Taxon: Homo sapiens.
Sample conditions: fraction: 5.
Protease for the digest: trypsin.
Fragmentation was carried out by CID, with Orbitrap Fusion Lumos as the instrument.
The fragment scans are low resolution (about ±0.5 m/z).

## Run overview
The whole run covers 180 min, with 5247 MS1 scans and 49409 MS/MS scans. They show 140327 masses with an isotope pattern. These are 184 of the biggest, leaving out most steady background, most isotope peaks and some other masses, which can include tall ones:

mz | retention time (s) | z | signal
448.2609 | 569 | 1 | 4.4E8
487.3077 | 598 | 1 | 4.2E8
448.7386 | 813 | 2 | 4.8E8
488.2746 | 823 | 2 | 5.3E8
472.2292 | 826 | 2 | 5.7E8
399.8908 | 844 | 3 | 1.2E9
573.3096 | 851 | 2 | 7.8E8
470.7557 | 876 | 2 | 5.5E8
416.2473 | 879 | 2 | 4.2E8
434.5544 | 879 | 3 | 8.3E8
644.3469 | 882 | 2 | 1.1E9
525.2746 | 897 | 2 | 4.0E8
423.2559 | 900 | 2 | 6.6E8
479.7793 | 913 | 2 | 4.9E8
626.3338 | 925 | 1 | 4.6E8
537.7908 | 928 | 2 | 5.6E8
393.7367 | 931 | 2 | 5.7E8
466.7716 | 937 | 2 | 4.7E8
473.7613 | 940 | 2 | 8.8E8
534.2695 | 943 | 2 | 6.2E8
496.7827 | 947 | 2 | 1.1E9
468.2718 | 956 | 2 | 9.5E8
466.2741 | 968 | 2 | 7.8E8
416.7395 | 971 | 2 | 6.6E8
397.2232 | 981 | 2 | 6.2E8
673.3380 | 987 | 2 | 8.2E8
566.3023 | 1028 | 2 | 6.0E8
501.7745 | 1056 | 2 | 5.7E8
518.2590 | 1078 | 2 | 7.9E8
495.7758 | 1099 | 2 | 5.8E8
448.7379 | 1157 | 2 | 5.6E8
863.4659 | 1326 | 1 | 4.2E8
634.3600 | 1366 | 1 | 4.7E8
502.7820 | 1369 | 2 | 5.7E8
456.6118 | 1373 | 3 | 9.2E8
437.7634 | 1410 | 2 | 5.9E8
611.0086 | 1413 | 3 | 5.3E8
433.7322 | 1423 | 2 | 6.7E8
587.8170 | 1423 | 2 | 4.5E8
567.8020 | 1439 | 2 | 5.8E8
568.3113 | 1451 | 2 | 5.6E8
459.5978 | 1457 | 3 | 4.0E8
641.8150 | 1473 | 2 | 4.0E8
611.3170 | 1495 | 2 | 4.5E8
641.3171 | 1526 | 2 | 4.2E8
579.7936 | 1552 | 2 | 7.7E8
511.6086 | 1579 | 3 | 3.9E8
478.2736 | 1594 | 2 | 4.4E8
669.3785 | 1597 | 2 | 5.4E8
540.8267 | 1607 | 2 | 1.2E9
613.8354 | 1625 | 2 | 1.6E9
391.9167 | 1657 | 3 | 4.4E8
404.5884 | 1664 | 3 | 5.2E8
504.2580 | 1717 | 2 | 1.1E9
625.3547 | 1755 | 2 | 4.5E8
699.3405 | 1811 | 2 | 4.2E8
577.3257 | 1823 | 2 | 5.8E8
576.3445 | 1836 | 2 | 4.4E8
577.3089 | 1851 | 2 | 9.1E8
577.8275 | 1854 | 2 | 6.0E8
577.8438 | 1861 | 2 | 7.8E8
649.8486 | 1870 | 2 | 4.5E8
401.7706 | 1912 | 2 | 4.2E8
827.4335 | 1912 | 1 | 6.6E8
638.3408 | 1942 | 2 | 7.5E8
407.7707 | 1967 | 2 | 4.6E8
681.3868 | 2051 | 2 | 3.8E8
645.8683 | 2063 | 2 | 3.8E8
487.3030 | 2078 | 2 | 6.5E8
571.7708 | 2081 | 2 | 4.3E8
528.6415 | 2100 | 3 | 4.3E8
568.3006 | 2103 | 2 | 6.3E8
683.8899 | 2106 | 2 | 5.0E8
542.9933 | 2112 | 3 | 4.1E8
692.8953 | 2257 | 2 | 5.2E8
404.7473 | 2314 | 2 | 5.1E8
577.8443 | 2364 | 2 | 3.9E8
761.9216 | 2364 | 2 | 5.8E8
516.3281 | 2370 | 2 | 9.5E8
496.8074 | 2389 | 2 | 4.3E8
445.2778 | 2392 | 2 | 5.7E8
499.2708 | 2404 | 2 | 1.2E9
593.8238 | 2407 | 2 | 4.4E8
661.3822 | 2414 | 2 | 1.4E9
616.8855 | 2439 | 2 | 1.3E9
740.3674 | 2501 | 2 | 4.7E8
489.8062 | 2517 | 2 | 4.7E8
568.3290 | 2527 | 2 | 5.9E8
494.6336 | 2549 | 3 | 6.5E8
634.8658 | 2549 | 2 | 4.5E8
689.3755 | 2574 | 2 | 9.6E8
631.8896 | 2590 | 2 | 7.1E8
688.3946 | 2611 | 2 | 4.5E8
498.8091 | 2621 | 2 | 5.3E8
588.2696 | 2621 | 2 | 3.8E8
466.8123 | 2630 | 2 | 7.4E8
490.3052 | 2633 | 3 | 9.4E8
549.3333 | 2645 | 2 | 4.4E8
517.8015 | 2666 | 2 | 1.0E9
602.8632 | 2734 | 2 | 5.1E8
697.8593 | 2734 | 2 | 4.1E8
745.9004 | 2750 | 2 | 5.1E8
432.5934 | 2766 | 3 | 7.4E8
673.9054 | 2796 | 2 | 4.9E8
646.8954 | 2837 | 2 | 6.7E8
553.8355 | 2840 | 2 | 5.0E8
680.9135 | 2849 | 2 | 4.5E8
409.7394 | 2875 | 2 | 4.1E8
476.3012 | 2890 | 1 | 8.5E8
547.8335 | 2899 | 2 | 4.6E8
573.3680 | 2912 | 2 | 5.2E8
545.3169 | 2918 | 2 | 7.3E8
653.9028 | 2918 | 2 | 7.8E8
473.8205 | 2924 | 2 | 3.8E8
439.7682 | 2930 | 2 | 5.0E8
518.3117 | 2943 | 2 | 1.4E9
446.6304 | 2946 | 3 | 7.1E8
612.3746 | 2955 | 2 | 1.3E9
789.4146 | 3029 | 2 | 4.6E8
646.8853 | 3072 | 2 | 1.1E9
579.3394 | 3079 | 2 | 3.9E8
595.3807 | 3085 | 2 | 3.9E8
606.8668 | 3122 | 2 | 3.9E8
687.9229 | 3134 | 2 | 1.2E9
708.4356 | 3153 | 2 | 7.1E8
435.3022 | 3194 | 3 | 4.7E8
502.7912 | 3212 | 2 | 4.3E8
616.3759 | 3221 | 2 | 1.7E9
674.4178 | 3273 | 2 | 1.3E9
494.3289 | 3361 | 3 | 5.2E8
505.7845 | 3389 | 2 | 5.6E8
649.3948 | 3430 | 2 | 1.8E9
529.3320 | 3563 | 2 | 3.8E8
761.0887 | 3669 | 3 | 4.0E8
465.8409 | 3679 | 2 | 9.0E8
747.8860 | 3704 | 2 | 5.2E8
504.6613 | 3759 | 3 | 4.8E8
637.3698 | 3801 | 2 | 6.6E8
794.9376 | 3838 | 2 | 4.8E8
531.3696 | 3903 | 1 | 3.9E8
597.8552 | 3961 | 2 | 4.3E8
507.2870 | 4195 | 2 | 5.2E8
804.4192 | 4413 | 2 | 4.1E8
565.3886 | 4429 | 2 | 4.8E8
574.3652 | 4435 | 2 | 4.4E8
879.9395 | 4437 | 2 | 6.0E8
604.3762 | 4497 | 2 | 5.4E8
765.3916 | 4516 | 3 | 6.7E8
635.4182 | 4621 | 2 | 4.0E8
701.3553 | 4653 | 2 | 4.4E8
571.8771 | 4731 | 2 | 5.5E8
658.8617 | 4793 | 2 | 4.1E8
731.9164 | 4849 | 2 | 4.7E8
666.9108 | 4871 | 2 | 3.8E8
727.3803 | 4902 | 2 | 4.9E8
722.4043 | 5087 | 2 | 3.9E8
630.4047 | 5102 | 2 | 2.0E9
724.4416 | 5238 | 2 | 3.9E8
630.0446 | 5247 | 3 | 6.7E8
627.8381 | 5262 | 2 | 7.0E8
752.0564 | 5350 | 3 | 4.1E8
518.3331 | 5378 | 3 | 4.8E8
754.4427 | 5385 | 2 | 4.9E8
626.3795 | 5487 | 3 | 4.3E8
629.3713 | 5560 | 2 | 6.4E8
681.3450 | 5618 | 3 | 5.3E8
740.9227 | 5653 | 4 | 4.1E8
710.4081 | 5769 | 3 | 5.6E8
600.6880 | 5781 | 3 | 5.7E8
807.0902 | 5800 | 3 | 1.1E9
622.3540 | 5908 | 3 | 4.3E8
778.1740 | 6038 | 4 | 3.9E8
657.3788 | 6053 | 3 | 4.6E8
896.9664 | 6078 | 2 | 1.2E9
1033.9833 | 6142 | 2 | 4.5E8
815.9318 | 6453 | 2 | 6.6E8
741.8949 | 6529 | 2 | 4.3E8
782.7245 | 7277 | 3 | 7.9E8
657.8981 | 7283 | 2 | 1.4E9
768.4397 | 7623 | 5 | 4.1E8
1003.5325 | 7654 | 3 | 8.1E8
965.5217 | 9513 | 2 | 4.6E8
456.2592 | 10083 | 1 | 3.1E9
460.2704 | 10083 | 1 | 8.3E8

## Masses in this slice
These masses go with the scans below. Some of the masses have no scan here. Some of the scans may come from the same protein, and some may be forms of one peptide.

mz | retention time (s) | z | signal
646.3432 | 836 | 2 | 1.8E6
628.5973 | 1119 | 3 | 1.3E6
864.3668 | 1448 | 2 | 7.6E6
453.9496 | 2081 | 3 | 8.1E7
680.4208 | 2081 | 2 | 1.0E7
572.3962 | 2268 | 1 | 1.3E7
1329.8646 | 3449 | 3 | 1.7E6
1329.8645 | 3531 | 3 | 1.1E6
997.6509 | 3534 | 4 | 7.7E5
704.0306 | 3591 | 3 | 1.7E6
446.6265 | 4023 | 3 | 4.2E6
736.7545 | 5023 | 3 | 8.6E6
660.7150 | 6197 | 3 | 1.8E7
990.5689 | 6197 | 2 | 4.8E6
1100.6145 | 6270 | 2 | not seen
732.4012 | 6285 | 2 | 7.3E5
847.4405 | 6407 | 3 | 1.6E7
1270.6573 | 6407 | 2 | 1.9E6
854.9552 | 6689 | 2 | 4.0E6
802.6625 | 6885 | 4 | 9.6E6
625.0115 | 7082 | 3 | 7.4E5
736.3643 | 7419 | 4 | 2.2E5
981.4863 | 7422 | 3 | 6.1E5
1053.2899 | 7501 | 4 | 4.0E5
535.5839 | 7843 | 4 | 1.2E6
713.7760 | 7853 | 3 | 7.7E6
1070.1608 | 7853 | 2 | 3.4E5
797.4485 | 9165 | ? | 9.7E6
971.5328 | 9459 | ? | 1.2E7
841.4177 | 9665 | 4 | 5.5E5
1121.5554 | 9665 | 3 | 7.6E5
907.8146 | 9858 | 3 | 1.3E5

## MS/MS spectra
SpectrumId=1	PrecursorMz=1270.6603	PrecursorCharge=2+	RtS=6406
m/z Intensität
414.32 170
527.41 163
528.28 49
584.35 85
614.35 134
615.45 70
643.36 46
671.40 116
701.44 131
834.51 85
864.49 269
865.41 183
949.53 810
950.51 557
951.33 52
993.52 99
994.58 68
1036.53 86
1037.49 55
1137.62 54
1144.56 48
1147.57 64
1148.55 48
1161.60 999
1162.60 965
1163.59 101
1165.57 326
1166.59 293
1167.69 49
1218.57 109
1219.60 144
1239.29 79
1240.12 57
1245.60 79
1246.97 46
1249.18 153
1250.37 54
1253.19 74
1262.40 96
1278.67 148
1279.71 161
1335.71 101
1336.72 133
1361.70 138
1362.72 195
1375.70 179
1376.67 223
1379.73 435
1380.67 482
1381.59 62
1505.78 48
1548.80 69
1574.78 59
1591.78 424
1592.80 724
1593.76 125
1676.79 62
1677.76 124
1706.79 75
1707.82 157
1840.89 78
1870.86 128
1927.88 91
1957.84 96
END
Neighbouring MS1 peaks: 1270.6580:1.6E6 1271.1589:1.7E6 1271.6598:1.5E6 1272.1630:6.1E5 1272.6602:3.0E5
Best match: [TMT6plex]-AILGSYDSELTPAEYSPQLTR
ID confidence: 99%
From: Mitotic spindle assembly checkpoint protein MAD1 (MAD1L1, Q9Y6D9)
What each peak is:
1161.60,y10
949.53,b7
950.51,b7 isotope
1379.73,b11
1591.78,y14
1165.57,b9
1166.59,b9 isotope
864.49,y7
1362.72,b11-NH3
865.41,y7 isotope
1375.70,y12
414.32,b2
527.41,b3
1278.67,b10
1361.70,b11-H2O
614.35,y5
701.44,y6
671.40,b5
993.52,y8
1036.53,b8
584.35,b4
834.51,b6
1245.60,y11-NH3
1706.79,y15
615.45,y5 isotope
994.58,y8 isotope
1147.57,b9-H2O
1676.79,b14
1574.78,y14-NH3
1037.49,b8 isotope
1137.62,a9
528.28,b3 isotope
1144.56,y10-NH3
643.36,a5

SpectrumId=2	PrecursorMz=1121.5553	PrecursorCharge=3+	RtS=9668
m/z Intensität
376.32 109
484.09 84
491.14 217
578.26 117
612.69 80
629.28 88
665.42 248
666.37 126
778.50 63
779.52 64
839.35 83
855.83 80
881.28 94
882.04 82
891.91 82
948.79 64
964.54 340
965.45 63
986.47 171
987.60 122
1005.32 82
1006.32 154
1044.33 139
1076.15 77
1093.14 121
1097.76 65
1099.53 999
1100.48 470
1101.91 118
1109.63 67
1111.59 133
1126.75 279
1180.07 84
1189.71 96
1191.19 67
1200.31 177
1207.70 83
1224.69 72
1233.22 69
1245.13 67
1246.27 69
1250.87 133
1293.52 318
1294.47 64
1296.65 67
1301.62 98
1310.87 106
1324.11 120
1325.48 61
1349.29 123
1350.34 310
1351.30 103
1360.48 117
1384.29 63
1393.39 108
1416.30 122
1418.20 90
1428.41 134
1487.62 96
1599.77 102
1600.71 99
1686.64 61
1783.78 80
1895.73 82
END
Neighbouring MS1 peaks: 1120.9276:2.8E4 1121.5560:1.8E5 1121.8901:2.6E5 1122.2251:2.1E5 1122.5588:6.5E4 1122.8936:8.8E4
Best match: [TMT6plex]-SFC[Carbamidomethyl]SQFLPEEQAEIDQLFDALSSDK[TMT6plex]
ID confidence: 99%
From: MTOR-associated protein MEAK7 (MEAK7, Q6P9B6)
What each peak is:
1099.53,b7
1100.48,b7 isotope
964.54,y7
1293.52,b20²⁺
1126.75,b17²⁺
665.42,y4
1200.31,b18²⁺
986.47,b6
1006.32,b15²⁺
1111.59,y8
666.37,y4 isotope
987.60,b6 isotope
578.26,y3
376.32,y1
1393.39,b22²⁺
1180.07,y19-H2O²⁺
839.35,b5
1207.70,y9-NH3
891.91,b13²⁺
855.83,y13²⁺
1224.69,y9
1191.19,b18-H2O²⁺
948.79,b14²⁺
778.50,y5
965.45,y7 isotope
1384.29,b22-H2O²⁺

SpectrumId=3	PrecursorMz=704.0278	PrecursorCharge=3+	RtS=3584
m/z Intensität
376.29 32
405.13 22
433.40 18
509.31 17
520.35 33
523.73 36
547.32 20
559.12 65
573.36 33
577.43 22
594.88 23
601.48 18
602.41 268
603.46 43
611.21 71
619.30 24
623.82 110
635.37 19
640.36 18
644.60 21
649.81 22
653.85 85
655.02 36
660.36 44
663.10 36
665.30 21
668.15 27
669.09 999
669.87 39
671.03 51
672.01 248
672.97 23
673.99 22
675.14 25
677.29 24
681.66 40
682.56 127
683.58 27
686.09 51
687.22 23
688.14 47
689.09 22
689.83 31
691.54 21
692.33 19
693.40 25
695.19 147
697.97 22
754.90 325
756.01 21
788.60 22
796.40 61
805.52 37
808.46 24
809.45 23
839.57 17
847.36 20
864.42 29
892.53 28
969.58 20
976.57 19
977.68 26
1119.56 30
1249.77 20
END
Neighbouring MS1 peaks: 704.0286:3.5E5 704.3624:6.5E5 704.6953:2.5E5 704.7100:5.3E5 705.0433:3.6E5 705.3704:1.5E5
Best match: [TMT6plex]-SGDGATEQAAEYVPEK[TMT6plex]
ID confidence: 90%
From: Cleavage stimulation factor subunit 3 (CSTF3, Q12996)
What each peak is:
754.90,b13²⁺
602.41,y3
603.46,y3 isotope
376.29,y1
864.42,y5
847.36,b7

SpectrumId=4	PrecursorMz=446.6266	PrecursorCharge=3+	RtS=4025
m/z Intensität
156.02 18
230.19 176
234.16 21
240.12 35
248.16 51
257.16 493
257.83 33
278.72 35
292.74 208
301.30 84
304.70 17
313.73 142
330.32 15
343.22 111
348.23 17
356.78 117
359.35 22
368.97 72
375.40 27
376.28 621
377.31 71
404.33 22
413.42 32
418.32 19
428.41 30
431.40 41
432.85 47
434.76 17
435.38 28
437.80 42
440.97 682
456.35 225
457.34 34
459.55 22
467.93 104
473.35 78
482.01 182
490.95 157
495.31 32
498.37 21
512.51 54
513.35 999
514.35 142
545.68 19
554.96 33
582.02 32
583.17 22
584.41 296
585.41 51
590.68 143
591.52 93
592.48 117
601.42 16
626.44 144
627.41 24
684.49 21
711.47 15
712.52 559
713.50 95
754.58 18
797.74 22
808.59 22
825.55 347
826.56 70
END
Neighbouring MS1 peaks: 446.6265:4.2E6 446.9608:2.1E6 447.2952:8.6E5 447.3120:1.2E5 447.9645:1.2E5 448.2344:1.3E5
Best match: [TMT6plex]-LLQQLHK[TMT6plex]
ID confidence: 98%
From: ALS2 C-terminal-like protein (ALS2CL, Q60I27)
What each peak is:
513.35,y2
440.97,prec-H2O³⁺
376.28,y1
712.52,b4
257.16,y2²⁺
825.55,b5
584.41,b3
456.35,b2
292.74,b3²⁺
482.01,b6²⁺
626.44,y3
313.73,y3²⁺
514.35,y2 isotope
356.78,b4²⁺
343.22,b1
713.50,b4 isotope
377.31,y1 isotope
826.56,b5 isotope
585.41,b3 isotope
457.34,b2 isotope
495.31,y2-H2O
413.42,b5²⁺
428.41,a2
627.41,y3 isotope
404.33,b5-H2O²⁺
498.37,y6²⁺
754.58,y4

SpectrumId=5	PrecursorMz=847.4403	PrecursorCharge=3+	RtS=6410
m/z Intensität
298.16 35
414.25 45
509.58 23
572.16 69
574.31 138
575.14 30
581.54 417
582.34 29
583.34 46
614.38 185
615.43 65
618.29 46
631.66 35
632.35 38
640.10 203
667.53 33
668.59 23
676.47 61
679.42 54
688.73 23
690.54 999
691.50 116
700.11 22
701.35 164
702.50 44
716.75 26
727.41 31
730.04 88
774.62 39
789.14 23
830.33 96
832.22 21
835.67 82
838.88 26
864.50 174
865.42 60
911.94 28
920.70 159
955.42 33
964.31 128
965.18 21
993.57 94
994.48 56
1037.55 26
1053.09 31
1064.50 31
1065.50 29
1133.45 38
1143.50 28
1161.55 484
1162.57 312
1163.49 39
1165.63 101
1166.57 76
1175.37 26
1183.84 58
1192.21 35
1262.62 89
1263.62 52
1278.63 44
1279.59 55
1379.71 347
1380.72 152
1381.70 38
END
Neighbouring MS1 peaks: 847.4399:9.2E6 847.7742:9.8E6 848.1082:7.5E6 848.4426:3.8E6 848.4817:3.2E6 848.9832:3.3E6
The same neutral mass as scan 1, at another charge and at about the same time. The peaks in common include scan 1's b9, b10, b11, y5, y6, y7, y8 and y10.
Best match: [TMT6plex]-AILGSYDSELTPAEYSPQLTR
ID confidence: 90%
From: Mitotic spindle assembly checkpoint protein MAD1 (MAD1L1, Q9Y6D9)
What each peak is:
690.54,b11²⁺
1161.55,y10
581.54,y10²⁺
1379.71,b11
1162.57,y10 isotope
640.10,b10²⁺
614.38,y5
864.50,y7
701.35,y6
920.70,b15²⁺
1380.72,b11 isotope
964.31,b16²⁺
1165.63,b9
830.33,b14-H2O²⁺ or b14-NH3²⁺
993.57,y8
1262.62,y11
730.04,b12-H2O²⁺
1166.57,b9 isotope
615.43,y5 isotope
865.42,y7 isotope
994.48,y8 isotope
1263.62,y11 isotope
414.25,b2
1278.63,b10
702.50,y6 isotope
1064.50,y9

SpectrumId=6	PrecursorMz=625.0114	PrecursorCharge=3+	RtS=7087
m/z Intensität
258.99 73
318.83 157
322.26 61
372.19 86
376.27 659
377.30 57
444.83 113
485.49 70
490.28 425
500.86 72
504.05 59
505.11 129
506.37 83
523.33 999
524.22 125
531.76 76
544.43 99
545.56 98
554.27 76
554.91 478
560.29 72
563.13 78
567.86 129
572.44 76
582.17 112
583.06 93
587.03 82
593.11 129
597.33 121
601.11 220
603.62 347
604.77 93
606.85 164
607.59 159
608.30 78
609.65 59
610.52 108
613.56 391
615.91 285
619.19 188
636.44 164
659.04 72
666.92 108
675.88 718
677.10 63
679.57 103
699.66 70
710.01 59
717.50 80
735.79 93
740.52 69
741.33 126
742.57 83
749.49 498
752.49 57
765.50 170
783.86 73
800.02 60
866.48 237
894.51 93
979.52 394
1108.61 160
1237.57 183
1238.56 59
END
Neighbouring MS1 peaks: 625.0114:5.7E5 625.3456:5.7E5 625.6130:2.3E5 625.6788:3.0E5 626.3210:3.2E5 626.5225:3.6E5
Best match: [TMT6plex]-IYLSC[Carbamidomethyl]LEELM[Oxidation]K[TMT6plex]
ID confidence: 99%
From: Pachytene checkpoint protein 2 homolog (TRIP13, Q15645)
What each peak is:
523.33,y2
675.88,b9²⁺
376.27,y1
749.49,b10²⁺
554.91,b7²⁺
490.28,b6²⁺
979.52,b6
866.48,b5
1237.57,b8 or y8-NH3
765.50,y4
636.44,y3
1108.61,b7
318.83,y3²⁺
524.22,y2 isotope
610.52,b8-H2O²⁺
666.92,b9-H2O²⁺
894.51,y5
506.37,b2
740.52,b10-H2O²⁺
377.30,y1 isotope

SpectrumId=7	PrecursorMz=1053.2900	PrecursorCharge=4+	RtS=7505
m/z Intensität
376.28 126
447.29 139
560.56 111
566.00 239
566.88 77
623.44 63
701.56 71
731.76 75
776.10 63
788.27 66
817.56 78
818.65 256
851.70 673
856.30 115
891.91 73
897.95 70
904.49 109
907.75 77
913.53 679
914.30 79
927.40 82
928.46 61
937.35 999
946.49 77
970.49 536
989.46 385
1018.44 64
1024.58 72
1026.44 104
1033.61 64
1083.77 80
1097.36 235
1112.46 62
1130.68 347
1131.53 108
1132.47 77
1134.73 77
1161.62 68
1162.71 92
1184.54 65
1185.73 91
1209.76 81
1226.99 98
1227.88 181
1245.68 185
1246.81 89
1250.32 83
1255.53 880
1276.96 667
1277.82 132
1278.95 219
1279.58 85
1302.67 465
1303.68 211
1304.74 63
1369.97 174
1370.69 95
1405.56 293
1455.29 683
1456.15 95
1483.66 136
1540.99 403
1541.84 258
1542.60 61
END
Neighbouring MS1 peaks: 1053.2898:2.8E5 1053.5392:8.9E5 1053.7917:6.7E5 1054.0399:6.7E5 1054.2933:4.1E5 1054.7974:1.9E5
Best match: [TMT6plex]-NSPQLSAQENFQFDK[TMT6plex]MEVWAVGDPSEEQLAK[TMT6plex]
ID confidence: 99%
From: MTOR-associated protein MEAK7 (MEAK7, Q6P9B6)
What each peak is:
1276.96,b18²⁺
1302.67,y10
1540.99,b23²⁺
1130.68,y8
1405.56,b20²⁺
566.00,y8²⁺
1097.36,b15²⁺
1303.68,y10 isotope
1245.68,y9
1369.97,b19²⁺
447.29,y2
1483.66,b22²⁺
376.28,y1
560.56,y3
1131.53,y8 isotope
1226.99,b17²⁺
1162.71,b16²⁺
1185.73,y27³⁺
1246.81,y9 isotope
927.40,b7
817.56,y5
946.49,y6
701.56,y11²⁺
1184.54,b9
1033.61,y7
623.44,y9²⁺

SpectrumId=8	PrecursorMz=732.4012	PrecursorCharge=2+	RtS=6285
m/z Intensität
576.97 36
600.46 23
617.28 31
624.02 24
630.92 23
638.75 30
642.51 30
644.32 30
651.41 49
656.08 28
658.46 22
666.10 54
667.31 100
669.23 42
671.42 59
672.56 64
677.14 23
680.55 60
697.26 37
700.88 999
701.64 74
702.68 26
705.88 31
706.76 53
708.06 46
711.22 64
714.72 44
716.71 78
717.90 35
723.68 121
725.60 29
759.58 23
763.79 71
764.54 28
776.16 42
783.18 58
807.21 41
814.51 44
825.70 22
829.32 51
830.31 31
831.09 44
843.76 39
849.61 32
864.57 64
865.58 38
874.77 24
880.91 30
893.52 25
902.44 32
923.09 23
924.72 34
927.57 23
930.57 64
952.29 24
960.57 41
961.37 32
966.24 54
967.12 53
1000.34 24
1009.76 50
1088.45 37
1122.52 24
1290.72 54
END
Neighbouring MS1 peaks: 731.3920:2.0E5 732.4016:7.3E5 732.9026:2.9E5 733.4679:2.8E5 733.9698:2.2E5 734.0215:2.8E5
Best match: unknown

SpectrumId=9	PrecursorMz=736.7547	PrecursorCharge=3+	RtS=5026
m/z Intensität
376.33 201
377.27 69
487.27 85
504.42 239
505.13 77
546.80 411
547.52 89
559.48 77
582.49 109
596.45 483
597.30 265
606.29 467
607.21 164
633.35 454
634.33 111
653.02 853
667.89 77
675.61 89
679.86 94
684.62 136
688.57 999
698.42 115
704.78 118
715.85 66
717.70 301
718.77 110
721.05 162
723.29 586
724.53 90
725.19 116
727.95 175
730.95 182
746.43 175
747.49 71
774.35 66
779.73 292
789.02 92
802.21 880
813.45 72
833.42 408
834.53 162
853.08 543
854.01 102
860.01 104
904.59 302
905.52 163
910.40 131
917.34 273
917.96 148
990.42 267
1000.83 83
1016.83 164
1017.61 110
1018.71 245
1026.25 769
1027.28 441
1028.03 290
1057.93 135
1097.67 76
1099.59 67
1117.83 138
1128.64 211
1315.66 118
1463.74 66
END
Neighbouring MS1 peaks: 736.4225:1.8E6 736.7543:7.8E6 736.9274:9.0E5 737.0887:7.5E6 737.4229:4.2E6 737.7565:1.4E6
Best match: [TMT6plex]-C[Carbamidomethyl]TDK[TMT6plex]EVLASLEQK[TMT6plex]
ID confidence: 99%
From: Actin filament-associated protein 1-like 2 (AFAP1L2, Q8N4X5)
What each peak is:
688.57,b8²⁺
802.21,y10²⁺
653.02,b7²⁺
853.08,b11²⁺
596.45,b6²⁺
606.29,b3
633.35,y3
546.80,b5²⁺
833.42,y5
904.59,y6
917.34,b12²⁺
504.42,y2
376.33,y1
730.95,prec-H2O³⁺
746.43,y4
607.21,b3 isotope
905.52,y6 isotope
834.53,y5 isotope
910.40,y12²⁺
634.33,y3 isotope
860.01,y11²⁺
679.86,b8-NH3²⁺ or b8-H2O²⁺
487.27,y2-NH3
747.49,y4 isotope
377.27,y1 isotope
1099.59,y8-NH3

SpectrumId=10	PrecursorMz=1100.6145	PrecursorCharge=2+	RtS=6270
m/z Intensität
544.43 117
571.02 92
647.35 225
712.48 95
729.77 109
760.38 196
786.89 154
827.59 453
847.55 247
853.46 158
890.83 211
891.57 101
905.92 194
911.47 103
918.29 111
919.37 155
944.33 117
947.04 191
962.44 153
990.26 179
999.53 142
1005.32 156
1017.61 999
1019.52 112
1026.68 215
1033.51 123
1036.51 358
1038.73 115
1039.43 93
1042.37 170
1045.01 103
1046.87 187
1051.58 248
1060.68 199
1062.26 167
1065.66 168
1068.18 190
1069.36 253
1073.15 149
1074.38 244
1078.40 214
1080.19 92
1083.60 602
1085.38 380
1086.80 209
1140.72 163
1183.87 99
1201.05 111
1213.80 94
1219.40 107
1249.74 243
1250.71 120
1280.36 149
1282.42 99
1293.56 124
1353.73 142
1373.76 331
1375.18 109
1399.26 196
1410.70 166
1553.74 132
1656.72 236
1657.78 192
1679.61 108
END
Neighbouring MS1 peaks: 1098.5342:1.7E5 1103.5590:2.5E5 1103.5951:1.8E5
Best match: [TMT6plex]-GGTVPADLEAAAASLPSSK[TMT6plex]
ID confidence: 99%
From: Mitotic spindle assembly checkpoint protein MAD1 (MAD1L1, Q9Y6D9)
What each peak is:
827.59,b7
1373.76,y12
1069.36,b9
1051.58,b9-H2O
847.55,y6
1656.72,y15
647.35,y4
1060.68,y9
760.38,y5
1657.78,y15 isotope
1140.72,b10
1353.73,b13
1553.74,b15
544.43,b4
918.29,y7
712.48,b6

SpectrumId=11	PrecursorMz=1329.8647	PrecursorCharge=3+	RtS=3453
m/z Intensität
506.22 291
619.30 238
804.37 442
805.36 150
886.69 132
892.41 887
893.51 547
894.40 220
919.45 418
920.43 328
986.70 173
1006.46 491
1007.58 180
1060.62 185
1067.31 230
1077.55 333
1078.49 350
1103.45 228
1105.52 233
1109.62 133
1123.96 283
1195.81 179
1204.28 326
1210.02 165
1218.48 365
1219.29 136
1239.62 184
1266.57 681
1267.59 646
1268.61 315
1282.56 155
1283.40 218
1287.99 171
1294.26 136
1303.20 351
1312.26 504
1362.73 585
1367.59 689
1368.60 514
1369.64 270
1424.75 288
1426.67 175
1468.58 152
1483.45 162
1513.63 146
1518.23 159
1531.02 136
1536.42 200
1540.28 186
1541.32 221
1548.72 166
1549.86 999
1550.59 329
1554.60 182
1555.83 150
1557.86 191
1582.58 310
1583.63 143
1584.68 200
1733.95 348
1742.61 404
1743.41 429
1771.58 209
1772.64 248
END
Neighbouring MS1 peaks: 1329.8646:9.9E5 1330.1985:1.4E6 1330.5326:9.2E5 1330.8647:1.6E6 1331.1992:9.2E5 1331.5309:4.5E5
Best match: [TMT6plex]-VC[Carbamidomethyl]EC[Carbamidomethyl]NPNYTGSAC[Carbamidomethyl]DC[Carbamidomethyl]SLDTSTC[Carbamidomethyl]EASN[Deamidated]GQIC[Carbamidomethyl]NGR
ID confidence: 85%
From: Integrin beta-1 (ITGB1, P05556)
What each peak is:
892.41,b5
1367.59,b9
1266.57,b8
1267.59,b8 isotope
893.51,b5 isotope
1368.60,b9 isotope
1006.46,y9
804.37,y7
1743.41,b13 isotope
919.45,y8
1742.61,b13
1077.55,y10
1582.58,b12
506.22,y4
1424.75,b10
619.30,y5
1103.45,b7
1554.60,y14
1007.58,y9 isotope
1548.72,y28²⁺
1282.56,y23²⁺
805.36,y7 isotope
1583.63,b12 isotope
1109.62,b17²⁺

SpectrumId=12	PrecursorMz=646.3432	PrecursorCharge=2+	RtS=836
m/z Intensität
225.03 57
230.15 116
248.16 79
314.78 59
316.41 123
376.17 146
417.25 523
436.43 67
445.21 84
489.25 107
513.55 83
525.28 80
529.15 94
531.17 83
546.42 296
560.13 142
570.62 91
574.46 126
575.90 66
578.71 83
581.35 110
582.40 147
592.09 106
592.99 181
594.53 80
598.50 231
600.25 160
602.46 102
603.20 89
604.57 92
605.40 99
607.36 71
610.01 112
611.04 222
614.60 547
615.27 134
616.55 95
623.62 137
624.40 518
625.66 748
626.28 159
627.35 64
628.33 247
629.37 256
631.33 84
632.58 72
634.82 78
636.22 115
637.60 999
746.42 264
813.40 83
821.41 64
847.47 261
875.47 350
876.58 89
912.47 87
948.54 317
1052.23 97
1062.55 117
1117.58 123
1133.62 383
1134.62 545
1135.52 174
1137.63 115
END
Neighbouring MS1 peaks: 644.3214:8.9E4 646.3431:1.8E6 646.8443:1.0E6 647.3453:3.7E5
Best match: [TMT6plex]-NTTVTEQNR
ID confidence: 99%
From: Protein CLEC16A (CLEC16A, Q2KHT3)
What each peak is:
637.60,prec-H2O²⁺
417.25,y3
875.47,b6
948.54,y8
546.42,b3 or y4
746.42,y6 or b5
847.47,y7
629.37,y5-H2O
628.33,b4-NH3
1117.58,b8
876.58,b6 isotope
445.21,b2

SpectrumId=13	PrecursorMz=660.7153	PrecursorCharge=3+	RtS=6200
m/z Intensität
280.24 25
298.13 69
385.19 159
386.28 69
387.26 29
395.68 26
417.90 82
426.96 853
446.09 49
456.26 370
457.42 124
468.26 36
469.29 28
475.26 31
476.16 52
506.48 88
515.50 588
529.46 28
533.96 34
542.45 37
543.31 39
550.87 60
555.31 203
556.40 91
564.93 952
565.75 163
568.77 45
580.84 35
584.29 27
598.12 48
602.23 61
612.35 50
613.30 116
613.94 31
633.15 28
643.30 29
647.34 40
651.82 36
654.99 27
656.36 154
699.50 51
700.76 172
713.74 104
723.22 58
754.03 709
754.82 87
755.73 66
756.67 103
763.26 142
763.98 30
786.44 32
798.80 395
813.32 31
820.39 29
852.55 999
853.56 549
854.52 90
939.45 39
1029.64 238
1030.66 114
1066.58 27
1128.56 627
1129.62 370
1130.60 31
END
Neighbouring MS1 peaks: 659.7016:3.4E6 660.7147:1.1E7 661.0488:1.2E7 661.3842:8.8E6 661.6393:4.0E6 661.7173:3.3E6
Best match: [TMT6plex]-LLQDSQDVPVTVAPLR
ID confidence: 99%
From: ALS2 C-terminal-like protein (ALS2CL, Q60I27)
What each peak is:
852.55,y8
564.93,b8²⁺
426.96,y8²⁺
754.03,b12-H2O²⁺ or y14-H2O²⁺
1128.56,b8
853.56,y8 isotope
798.80,b13²⁺
1129.62,b8 isotope
456.26,y4 or b2
1029.64,b7
555.31,y5
385.19,y3
656.36,y6
763.26,y14²⁺ or b12²⁺
613.30,b9²⁺
1030.66,b7 isotope
713.74,b11²⁺
417.90,y8-H2O²⁺
533.96,y10²⁺
786.44,b5
584.29,b3
1066.58,y10

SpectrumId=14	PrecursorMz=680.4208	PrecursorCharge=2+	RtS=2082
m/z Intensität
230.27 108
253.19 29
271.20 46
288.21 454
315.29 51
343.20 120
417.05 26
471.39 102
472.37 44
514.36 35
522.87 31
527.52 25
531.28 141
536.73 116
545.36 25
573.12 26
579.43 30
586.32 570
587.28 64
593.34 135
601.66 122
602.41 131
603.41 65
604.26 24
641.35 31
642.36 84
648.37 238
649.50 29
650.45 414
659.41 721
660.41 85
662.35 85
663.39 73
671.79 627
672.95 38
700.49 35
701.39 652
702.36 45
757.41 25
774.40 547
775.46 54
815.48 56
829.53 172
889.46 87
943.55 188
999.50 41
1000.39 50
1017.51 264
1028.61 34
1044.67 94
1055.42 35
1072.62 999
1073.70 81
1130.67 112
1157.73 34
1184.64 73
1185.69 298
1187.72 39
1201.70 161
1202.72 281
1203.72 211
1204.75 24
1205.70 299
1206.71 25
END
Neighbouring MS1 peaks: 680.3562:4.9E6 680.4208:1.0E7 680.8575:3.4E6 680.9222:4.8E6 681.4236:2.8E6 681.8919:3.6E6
Best match: [TMT6plex]-IK[TMT6plex]ENELR
ID confidence: 99%
From: Structural maintenance of chromosomes protein 2 (SMC2, O95347) (or a close relative)
What each peak is:
1072.62,b5
671.79,prec-H2O²⁺
288.21,y2
1185.69,b6
1017.51,y6
943.55,b4
829.53,b3
531.28,y4
593.34,b6²⁺
343.20,b1
1044.67,a5
642.36,y5-H2O
1073.70,b5 isotope
315.29,a1
271.20,y2-NH3
999.50,y6-H2O
700.49,b2
1157.73,a6

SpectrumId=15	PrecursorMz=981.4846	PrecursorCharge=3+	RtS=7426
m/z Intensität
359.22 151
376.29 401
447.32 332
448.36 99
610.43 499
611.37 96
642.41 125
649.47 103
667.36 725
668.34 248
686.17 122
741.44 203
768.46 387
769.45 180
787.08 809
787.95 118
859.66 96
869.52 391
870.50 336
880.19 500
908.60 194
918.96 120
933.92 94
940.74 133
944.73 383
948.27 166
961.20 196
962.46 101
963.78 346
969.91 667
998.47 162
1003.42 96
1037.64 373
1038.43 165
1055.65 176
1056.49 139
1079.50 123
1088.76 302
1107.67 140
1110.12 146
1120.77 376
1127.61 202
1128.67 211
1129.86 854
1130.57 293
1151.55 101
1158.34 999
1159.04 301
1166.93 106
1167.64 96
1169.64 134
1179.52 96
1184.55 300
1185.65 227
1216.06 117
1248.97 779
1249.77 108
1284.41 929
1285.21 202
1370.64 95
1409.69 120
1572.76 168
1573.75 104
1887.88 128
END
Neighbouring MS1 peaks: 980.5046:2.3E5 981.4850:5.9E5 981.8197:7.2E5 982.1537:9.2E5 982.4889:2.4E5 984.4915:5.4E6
Best match: [TMT6plex]-EPWVEQEGPQYWEWTTGYAK[TMT6plex]
ID confidence: 99%
From: HLA class I histocompatibility antigen, alpha chain F (HLA-F, P30511)
What each peak is:
1158.34,b17-H2O²⁺
1284.41,b19²⁺
1129.86,b16-H2O²⁺
787.08,b11²⁺
1248.97,b18²⁺
667.36,y4
880.19,y12²⁺ or b12²⁺
610.43,y3
376.29,y1
869.52,y6
768.46,y5
944.73,b13²⁺
1037.64,b14²⁺
447.32,y2
1184.55,b8 or y8
668.34,y4 isotope
741.44,b4
1127.61,b7
908.60,y13²⁺
769.45,y5 isotope
1055.65,y7
1572.76,b11
998.47,b6
359.22,b1
1056.49,y7 isotope
1887.88,b13
642.41,b3
1409.69,b10
1166.93,b17²⁺
1573.75,b11 isotope
649.47,y4-H2O
1151.55,y17²⁺
448.36,y2 isotope
611.37,y3 isotope
1370.64,y9

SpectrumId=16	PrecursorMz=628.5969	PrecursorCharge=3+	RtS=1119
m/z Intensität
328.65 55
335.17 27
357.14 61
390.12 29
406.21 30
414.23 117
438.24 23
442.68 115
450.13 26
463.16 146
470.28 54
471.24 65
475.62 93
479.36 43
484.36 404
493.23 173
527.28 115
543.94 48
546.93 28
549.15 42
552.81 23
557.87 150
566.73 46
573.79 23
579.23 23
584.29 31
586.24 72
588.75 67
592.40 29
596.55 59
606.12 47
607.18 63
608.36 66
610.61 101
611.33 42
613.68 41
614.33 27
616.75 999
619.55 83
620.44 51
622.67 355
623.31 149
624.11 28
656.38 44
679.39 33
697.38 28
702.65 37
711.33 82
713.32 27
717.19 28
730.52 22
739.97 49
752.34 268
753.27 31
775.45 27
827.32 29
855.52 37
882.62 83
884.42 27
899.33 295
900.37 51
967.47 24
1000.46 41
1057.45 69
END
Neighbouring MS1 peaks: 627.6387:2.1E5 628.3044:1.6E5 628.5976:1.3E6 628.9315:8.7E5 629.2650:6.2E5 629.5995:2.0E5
Best match: [TMT6plex]-C[Carbamidomethyl]HEGNGTFEC[Carbamidomethyl]GAC[Carbamidomethyl]R
ID confidence: 99%
From: Integrin beta-1 (ITGB1, P05556)
What each peak is:
484.36,b7-H2O²⁺
622.67,prec-H2O³⁺
899.33,y7
752.34,y6
493.23,b7²⁺
557.87,b8-H2O²⁺
623.31,y5
463.16,y4
414.23,b5²⁺
442.68,b6²⁺
527.28,b2
711.33,b10²⁺
586.24,y10²⁺
1057.45,y9
900.37,y7 isotope
566.73,b8²⁺
656.38,b3
1000.46,y8
679.39,y12²⁺
753.27,y6 isotope
406.21,y3
827.32,b5
624.11,y5 isotope
775.45,b12²⁺
884.42,b6
335.17,y2
713.32,b4
967.47,b7-H2O

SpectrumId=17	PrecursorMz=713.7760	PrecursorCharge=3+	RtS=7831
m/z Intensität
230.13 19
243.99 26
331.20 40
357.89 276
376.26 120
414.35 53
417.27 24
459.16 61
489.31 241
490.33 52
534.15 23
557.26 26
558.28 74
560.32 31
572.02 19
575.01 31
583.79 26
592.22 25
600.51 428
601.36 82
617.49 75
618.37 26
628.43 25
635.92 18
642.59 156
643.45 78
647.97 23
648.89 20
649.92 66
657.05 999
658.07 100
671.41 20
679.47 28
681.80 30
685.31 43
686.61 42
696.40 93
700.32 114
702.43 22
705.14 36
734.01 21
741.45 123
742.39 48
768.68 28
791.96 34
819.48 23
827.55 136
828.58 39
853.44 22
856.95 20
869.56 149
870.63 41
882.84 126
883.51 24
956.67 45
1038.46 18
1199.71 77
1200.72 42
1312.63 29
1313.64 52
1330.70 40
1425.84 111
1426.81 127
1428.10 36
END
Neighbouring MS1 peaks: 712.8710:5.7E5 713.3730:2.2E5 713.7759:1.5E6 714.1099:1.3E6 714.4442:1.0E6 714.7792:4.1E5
Best match: [TMT6plex]-VTLVVGASQDIIPQLK[TMT6plex]
ID confidence: 99%
From: Catechol O-methyltransferase (COMT, P21964)
What each peak is:
657.05,b11²⁺
600.51,b10²⁺
357.89,y4²⁺
489.31,y2
642.59,b4
869.56,b7
827.55,y5
882.84,b15²⁺
741.45,b5
376.26,y1
700.32,y11²⁺
1425.84,b12
696.40,y4-H2O
643.45,b4 isotope
1199.71,b10
617.49,y3
414.35,y5²⁺
490.33,y2 isotope
742.39,b5 isotope
956.67,b8
1200.72,b10 isotope
870.63,b7 isotope
828.58,y5 isotope
1312.63,b11
618.37,y3 isotope
647.97,b11-H2O²⁺
671.41,y10²⁺

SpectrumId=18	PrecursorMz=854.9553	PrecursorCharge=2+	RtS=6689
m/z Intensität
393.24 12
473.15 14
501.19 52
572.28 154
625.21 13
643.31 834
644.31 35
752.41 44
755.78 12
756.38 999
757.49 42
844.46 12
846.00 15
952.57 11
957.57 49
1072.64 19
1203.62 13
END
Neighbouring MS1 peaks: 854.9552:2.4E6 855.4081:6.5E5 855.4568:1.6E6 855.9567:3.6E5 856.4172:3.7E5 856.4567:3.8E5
Best match: [TMT6plex]-YLMDLSYSMK[TMT6plex]
ID confidence: 90%
From: Integrin beta-1 (ITGB1, P05556) (or a close relative)
What each peak is:
957.57,y6
752.41,b4
757.49,y4
393.24,b1
952.57,b6

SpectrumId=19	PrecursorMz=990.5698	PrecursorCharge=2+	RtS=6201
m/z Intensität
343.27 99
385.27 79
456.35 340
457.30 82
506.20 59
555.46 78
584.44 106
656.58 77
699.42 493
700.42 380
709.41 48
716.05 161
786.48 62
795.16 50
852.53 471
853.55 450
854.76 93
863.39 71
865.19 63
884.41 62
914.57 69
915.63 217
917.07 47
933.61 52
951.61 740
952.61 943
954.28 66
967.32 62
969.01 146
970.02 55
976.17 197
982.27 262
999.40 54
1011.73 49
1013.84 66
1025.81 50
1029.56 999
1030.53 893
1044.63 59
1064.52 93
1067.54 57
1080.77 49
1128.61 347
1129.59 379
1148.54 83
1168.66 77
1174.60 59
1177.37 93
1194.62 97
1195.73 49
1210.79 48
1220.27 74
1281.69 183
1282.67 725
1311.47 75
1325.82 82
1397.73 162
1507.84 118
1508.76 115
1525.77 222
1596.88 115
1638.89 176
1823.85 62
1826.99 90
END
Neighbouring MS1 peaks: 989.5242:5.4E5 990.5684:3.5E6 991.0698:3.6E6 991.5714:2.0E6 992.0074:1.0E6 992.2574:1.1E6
The same neutral mass as scan 13, at another charge and at about the same time. Recurring here: scan 13's b3, b5, b7, b8, y3, y5, y6 and y8.
Best match: [TMT6plex]-LLQDSQDVPVTVAPLR
ID confidence: 99%
From: ALS2 C-terminal-like protein (ALS2CL, Q60I27)
What each peak is:
1029.56,b7
951.61,y9
699.42,b4
852.53,y8
1128.61,b8
456.35,y4 or b2
1281.69,y12
1397.73,a11
1507.84,b12-NH3
1508.76,b12-NH3 isotope
584.44,b3
343.27,b1
1194.62,y11
385.27,y3
555.46,y5
656.58,y6
914.57,b6
786.48,b5
933.61,y9-H2O
1195.73,y11 isotope

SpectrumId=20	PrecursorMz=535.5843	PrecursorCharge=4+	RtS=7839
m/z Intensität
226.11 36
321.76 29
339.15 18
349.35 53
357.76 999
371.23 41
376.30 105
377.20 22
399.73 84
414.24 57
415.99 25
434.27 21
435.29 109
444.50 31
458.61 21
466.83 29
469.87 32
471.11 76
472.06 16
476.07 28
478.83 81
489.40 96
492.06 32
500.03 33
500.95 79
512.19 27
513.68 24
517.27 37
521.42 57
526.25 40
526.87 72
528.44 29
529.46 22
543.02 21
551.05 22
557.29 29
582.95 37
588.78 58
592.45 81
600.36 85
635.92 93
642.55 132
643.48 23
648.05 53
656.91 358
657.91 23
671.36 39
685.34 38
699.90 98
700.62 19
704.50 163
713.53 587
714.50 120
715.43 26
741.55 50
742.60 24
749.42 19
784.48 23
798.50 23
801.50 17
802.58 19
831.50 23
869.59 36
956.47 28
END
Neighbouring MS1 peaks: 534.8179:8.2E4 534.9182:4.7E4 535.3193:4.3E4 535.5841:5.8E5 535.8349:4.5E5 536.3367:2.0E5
The same neutral mass as scan 17, in a different charge state and at about the same time. Recurring here: that scan's b4, b5, b7, b11²⁺, y1, y2, y4²⁺ and y11²⁺.
Best match: [TMT6plex]-VTLVVGASQDIIPQLK[TMT6plex]
ID confidence: 99%
From: Catechol O-methyltransferase (COMT, P21964)
What each peak is:
357.76,y4²⁺
713.53,b12²⁺
656.91,b11²⁺
704.50,b12-H2O²⁺
642.55,b4
714.50,y4
435.29,b7²⁺
376.30,y1
699.90,y11²⁺
489.40,y2
635.92,y9²⁺
600.36,b10²⁺ or y3-NH3
399.73,b6²⁺
592.45,y8²⁺
478.83,b8²⁺
741.55,b5
869.59,b7
715.43,y4 isotope
742.60,b5 isotope
798.50,b6
643.48,b4 isotope
377.20,y1 isotope

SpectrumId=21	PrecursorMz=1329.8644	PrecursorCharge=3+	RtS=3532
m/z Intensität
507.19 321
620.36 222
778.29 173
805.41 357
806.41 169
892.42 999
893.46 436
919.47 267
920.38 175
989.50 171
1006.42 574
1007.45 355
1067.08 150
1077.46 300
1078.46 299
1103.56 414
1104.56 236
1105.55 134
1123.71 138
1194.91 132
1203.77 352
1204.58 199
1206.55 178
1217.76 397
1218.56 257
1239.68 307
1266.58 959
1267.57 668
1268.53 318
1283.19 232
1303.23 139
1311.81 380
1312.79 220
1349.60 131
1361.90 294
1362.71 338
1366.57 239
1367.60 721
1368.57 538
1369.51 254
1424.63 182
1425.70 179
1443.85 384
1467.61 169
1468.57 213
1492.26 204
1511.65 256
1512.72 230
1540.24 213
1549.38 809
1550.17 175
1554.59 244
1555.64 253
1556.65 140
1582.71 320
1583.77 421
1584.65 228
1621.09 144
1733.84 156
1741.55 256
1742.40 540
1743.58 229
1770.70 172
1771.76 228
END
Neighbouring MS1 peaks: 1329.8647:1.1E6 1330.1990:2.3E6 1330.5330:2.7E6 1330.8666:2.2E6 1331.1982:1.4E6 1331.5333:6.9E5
Same precursor as scan 11. A modification may sit on another residue here, which would move the fragments between the two sites. The peaks in common include that scan's b8, b9, b10, b12, y8, y9, y10 and y14.
Best match: [TMT6plex]-VC[Carbamidomethyl]EC[Carbamidomethyl]NPNYTGSAC[Carbamidomethyl]DC[Carbamidomethyl]SLDTSTC[Carbamidomethyl]EASNGQIC[Carbamidomethyl]N[Deamidated]GR
ID confidence: 98%
From: Integrin beta-1 (ITGB1, P05556)
What each peak is:
892.42,b5
1266.58,b8
1367.60,b9
1267.57,b8 isotope
1006.42,y9
1368.57,b9 isotope
893.46,b5 isotope
1103.56,b7
1217.76,b19²⁺
1311.81,b21²⁺
805.41,y7
1007.45,y9 isotope
1203.77,y21²⁺
507.19,y4
1582.71,b12
1077.46,y10
1361.90,y25²⁺
919.47,y8
1511.65,b11
1555.64,y14 isotope
1554.59,y14
1366.57,y12
1104.56,b7 isotope
1512.72,b11 isotope
1771.76,y16 isotope
620.36,y5
1424.63,b10
1425.70,b10 isotope
1206.55,y11
920.38,y8 isotope
778.29,b4
1770.70,y16
989.50,b6
806.41,y7 isotope
1467.61,y13
1621.09,b27²⁺
1123.71,y20²⁺
1349.60,b9-H2O

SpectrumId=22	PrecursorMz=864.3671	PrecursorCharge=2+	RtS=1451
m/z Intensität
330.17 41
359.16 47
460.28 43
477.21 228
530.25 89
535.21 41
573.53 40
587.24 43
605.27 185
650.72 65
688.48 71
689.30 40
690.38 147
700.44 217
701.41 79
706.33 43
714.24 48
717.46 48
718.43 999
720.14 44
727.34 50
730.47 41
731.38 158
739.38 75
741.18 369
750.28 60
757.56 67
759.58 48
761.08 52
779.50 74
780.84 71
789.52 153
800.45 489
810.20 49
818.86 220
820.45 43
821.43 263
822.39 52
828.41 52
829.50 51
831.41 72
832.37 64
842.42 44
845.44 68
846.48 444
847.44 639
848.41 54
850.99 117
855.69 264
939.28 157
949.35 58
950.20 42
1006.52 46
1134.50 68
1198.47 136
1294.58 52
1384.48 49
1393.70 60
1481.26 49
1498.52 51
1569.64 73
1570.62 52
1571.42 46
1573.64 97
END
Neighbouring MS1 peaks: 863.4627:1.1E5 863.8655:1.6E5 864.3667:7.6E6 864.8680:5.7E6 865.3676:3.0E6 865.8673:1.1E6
Best match: [TMT6plex]-NGEC[Carbamidomethyl]VC[Carbamidomethyl]GQC[Carbamidomethyl]VC[Carbamidomethyl]R
ID confidence: 90%
From: Integrin beta-1 (ITGB1, P05556)
What each peak is:
855.69,prec-H2O²⁺
939.28,y7
789.52,b5
690.38,b4
1198.47,y9
530.25,b3
779.50,y6
1134.50,b8
1393.70,b10
949.35,b6
1294.58,b9
1384.48,y11
1006.52,b7
950.20,b6 isotope

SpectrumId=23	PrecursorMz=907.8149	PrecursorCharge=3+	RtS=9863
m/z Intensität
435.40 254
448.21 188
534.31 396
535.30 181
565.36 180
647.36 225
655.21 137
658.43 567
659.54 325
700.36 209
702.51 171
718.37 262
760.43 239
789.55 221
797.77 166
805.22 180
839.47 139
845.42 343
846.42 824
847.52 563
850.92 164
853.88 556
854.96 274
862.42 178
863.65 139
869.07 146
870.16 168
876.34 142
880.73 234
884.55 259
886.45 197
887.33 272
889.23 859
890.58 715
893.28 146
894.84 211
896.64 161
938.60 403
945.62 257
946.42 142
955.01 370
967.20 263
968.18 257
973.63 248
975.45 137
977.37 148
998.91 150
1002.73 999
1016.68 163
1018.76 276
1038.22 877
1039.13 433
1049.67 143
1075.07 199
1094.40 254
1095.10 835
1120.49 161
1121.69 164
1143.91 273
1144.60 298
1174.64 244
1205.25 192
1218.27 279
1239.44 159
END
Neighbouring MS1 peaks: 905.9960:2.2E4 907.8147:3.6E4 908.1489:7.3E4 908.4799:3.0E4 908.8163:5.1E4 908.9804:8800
Best match: [TMT6plex]-AFPLPMSFGQDVDAAVGAALVM[Oxidation]LR
ID confidence: 99%
From: Sedoheptulokinase (SHPK, Q9UHJ6)
What each peak is:
1002.73,b18²⁺
1038.22,b19²⁺
889.23,b15²⁺
846.42,y8
658.43,b4
847.52,y8 isotope
853.88,b14²⁺
938.60,b16²⁺
534.31,y4
967.20,b17²⁺
718.37,y6
945.62,y9
435.40,y3
973.63,b7
760.43,b12²⁺
647.36,y5
789.55,y7
886.45,b6
448.21,b2
535.30,y4 isotope
1016.68,y10
1120.49,b8

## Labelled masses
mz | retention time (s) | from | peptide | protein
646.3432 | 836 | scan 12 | [TMT6plex]-NTTVTEQNR | CLEC16A
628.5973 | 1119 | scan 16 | [TMT6plex]-C[Carbamidomethyl]HEGNGTFEC[Carbamidomethyl]GAC[Carbamidomethyl]R | ITGB1
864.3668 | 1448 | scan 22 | [TMT6plex]-NGEC[Carbamidomethyl]VC[Carbamidomethyl]GQC[Carbamidomethyl]VC[Carbamidomethyl]R | ITGB1
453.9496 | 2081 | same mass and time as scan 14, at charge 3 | [TMT6plex]-IK[TMT6plex]ENELR | SMC2 (or a close relative)
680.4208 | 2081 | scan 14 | [TMT6plex]-IK[TMT6plex]ENELR | SMC2 (or a close relative)
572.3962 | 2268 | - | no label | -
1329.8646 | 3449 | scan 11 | [TMT6plex]-VC[Carbamidomethyl]EC[Carbamidomethyl]NPNYTGSAC[Carbamidomethyl]DC[Carbamidomethyl]SLDTSTC[Carbamidomethyl]EASN[Deamidated]GQIC[Carbamidomethyl]NGR | ITGB1
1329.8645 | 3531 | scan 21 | [TMT6plex]-VC[Carbamidomethyl]EC[Carbamidomethyl]NPNYTGSAC[Carbamidomethyl]DC[Carbamidomethyl]SLDTSTC[Carbamidomethyl]EASNGQIC[Carbamidomethyl]N[Deamidated]GR | ITGB1
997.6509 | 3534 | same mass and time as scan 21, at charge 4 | [TMT6plex]-VC[Carbamidomethyl]EC[Carbamidomethyl]NPNYTGSAC[Carbamidomethyl]DC[Carbamidomethyl]SLDTSTC[Carbamidomethyl]EASNGQIC[Carbamidomethyl]N[Deamidated]GR | ITGB1
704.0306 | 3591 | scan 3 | [TMT6plex]-SGDGATEQAAEYVPEK[TMT6plex] | CSTF3
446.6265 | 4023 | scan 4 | [TMT6plex]-LLQQLHK[TMT6plex] | ALS2CL
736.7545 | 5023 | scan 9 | [TMT6plex]-C[Carbamidomethyl]TDK[TMT6plex]EVLASLEQK[TMT6plex] | AFAP1L2
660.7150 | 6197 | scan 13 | [TMT6plex]-LLQDSQDVPVTVAPLR | ALS2CL
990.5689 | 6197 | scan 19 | [TMT6plex]-LLQDSQDVPVTVAPLR | ALS2CL
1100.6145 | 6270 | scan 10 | [TMT6plex]-GGTVPADLEAAAASLPSSK[TMT6plex] | MAD1L1
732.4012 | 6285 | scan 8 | no label | -
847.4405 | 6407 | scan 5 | [TMT6plex]-AILGSYDSELTPAEYSPQLTR | MAD1L1
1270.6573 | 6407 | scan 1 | [TMT6plex]-AILGSYDSELTPAEYSPQLTR | MAD1L1
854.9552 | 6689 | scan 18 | [TMT6plex]-YLMDLSYSMK[TMT6plex] | ITGB1 (or a close relative)
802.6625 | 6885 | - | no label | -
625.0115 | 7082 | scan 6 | [TMT6plex]-IYLSC[Carbamidomethyl]LEELM[Oxidation]K[TMT6plex] | TRIP13
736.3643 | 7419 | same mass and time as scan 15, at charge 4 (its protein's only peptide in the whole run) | [TMT6plex]-EPWVEQEGPQYWEWTTGYAK[TMT6plex] | HLA-F (rests on one peptide)
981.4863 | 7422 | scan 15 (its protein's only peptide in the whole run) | [TMT6plex]-EPWVEQEGPQYWEWTTGYAK[TMT6plex] | HLA-F (rests on one peptide)
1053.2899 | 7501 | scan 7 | [TMT6plex]-NSPQLSAQENFQFDK[TMT6plex]MEVWAVGDPSEEQLAK[TMT6plex] | MEAK7
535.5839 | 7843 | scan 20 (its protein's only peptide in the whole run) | [TMT6plex]-VTLVVGASQDIIPQLK[TMT6plex] | COMT (rests on one peptide)
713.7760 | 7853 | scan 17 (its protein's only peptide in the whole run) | [TMT6plex]-VTLVVGASQDIIPQLK[TMT6plex] | COMT (rests on one peptide)
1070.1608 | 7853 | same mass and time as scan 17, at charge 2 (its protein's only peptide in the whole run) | [TMT6plex]-VTLVVGASQDIIPQLK[TMT6plex] | COMT (rests on one peptide)
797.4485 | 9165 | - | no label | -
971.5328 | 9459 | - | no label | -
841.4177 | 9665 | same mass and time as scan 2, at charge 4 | [TMT6plex]-SFC[Carbamidomethyl]SQFLPEEQAEIDQLFDALSSDK[TMT6plex] | MEAK7
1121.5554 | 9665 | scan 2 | [TMT6plex]-SFC[Carbamidomethyl]SQFLPEEQAEIDQLFDALSSDK[TMT6plex] | MEAK7
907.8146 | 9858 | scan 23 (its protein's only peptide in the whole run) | [TMT6plex]-AFPLPMSFGQDVDAAVGAALVM[Oxidation]LR | SHPK (rests on one peptide)

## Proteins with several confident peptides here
- Scans 1, 5 and 10: 2 peptides of Mitotic spindle assembly checkpoint protein MAD1 (MAD1L1, Q9Y6D9). These scans cover residues 413-433 and 581-599 of its 718 residues.
- Scans 2 and 7: 2 peptides of MTOR-associated protein MEAK7 (MEAK7, Q6P9B6). These scans cover residues 11-35 and 391-421 of its 456 residues.
- Scans 4, 13 and 19: 2 peptides of ALS2 C-terminal-like protein (ALS2CL, Q60I27). These scans cover residues 49-55 and 232-247 of its 953 residues.
- Scans 11, 16, 18, 21 and 22: 4 peptides of Integrin beta-1 (ITGB1, P05556). These scans cover residues 147-156, 477-490, 528-539 and 578-610 of its 798 residues. 1 of the peptides could also come from a close relative.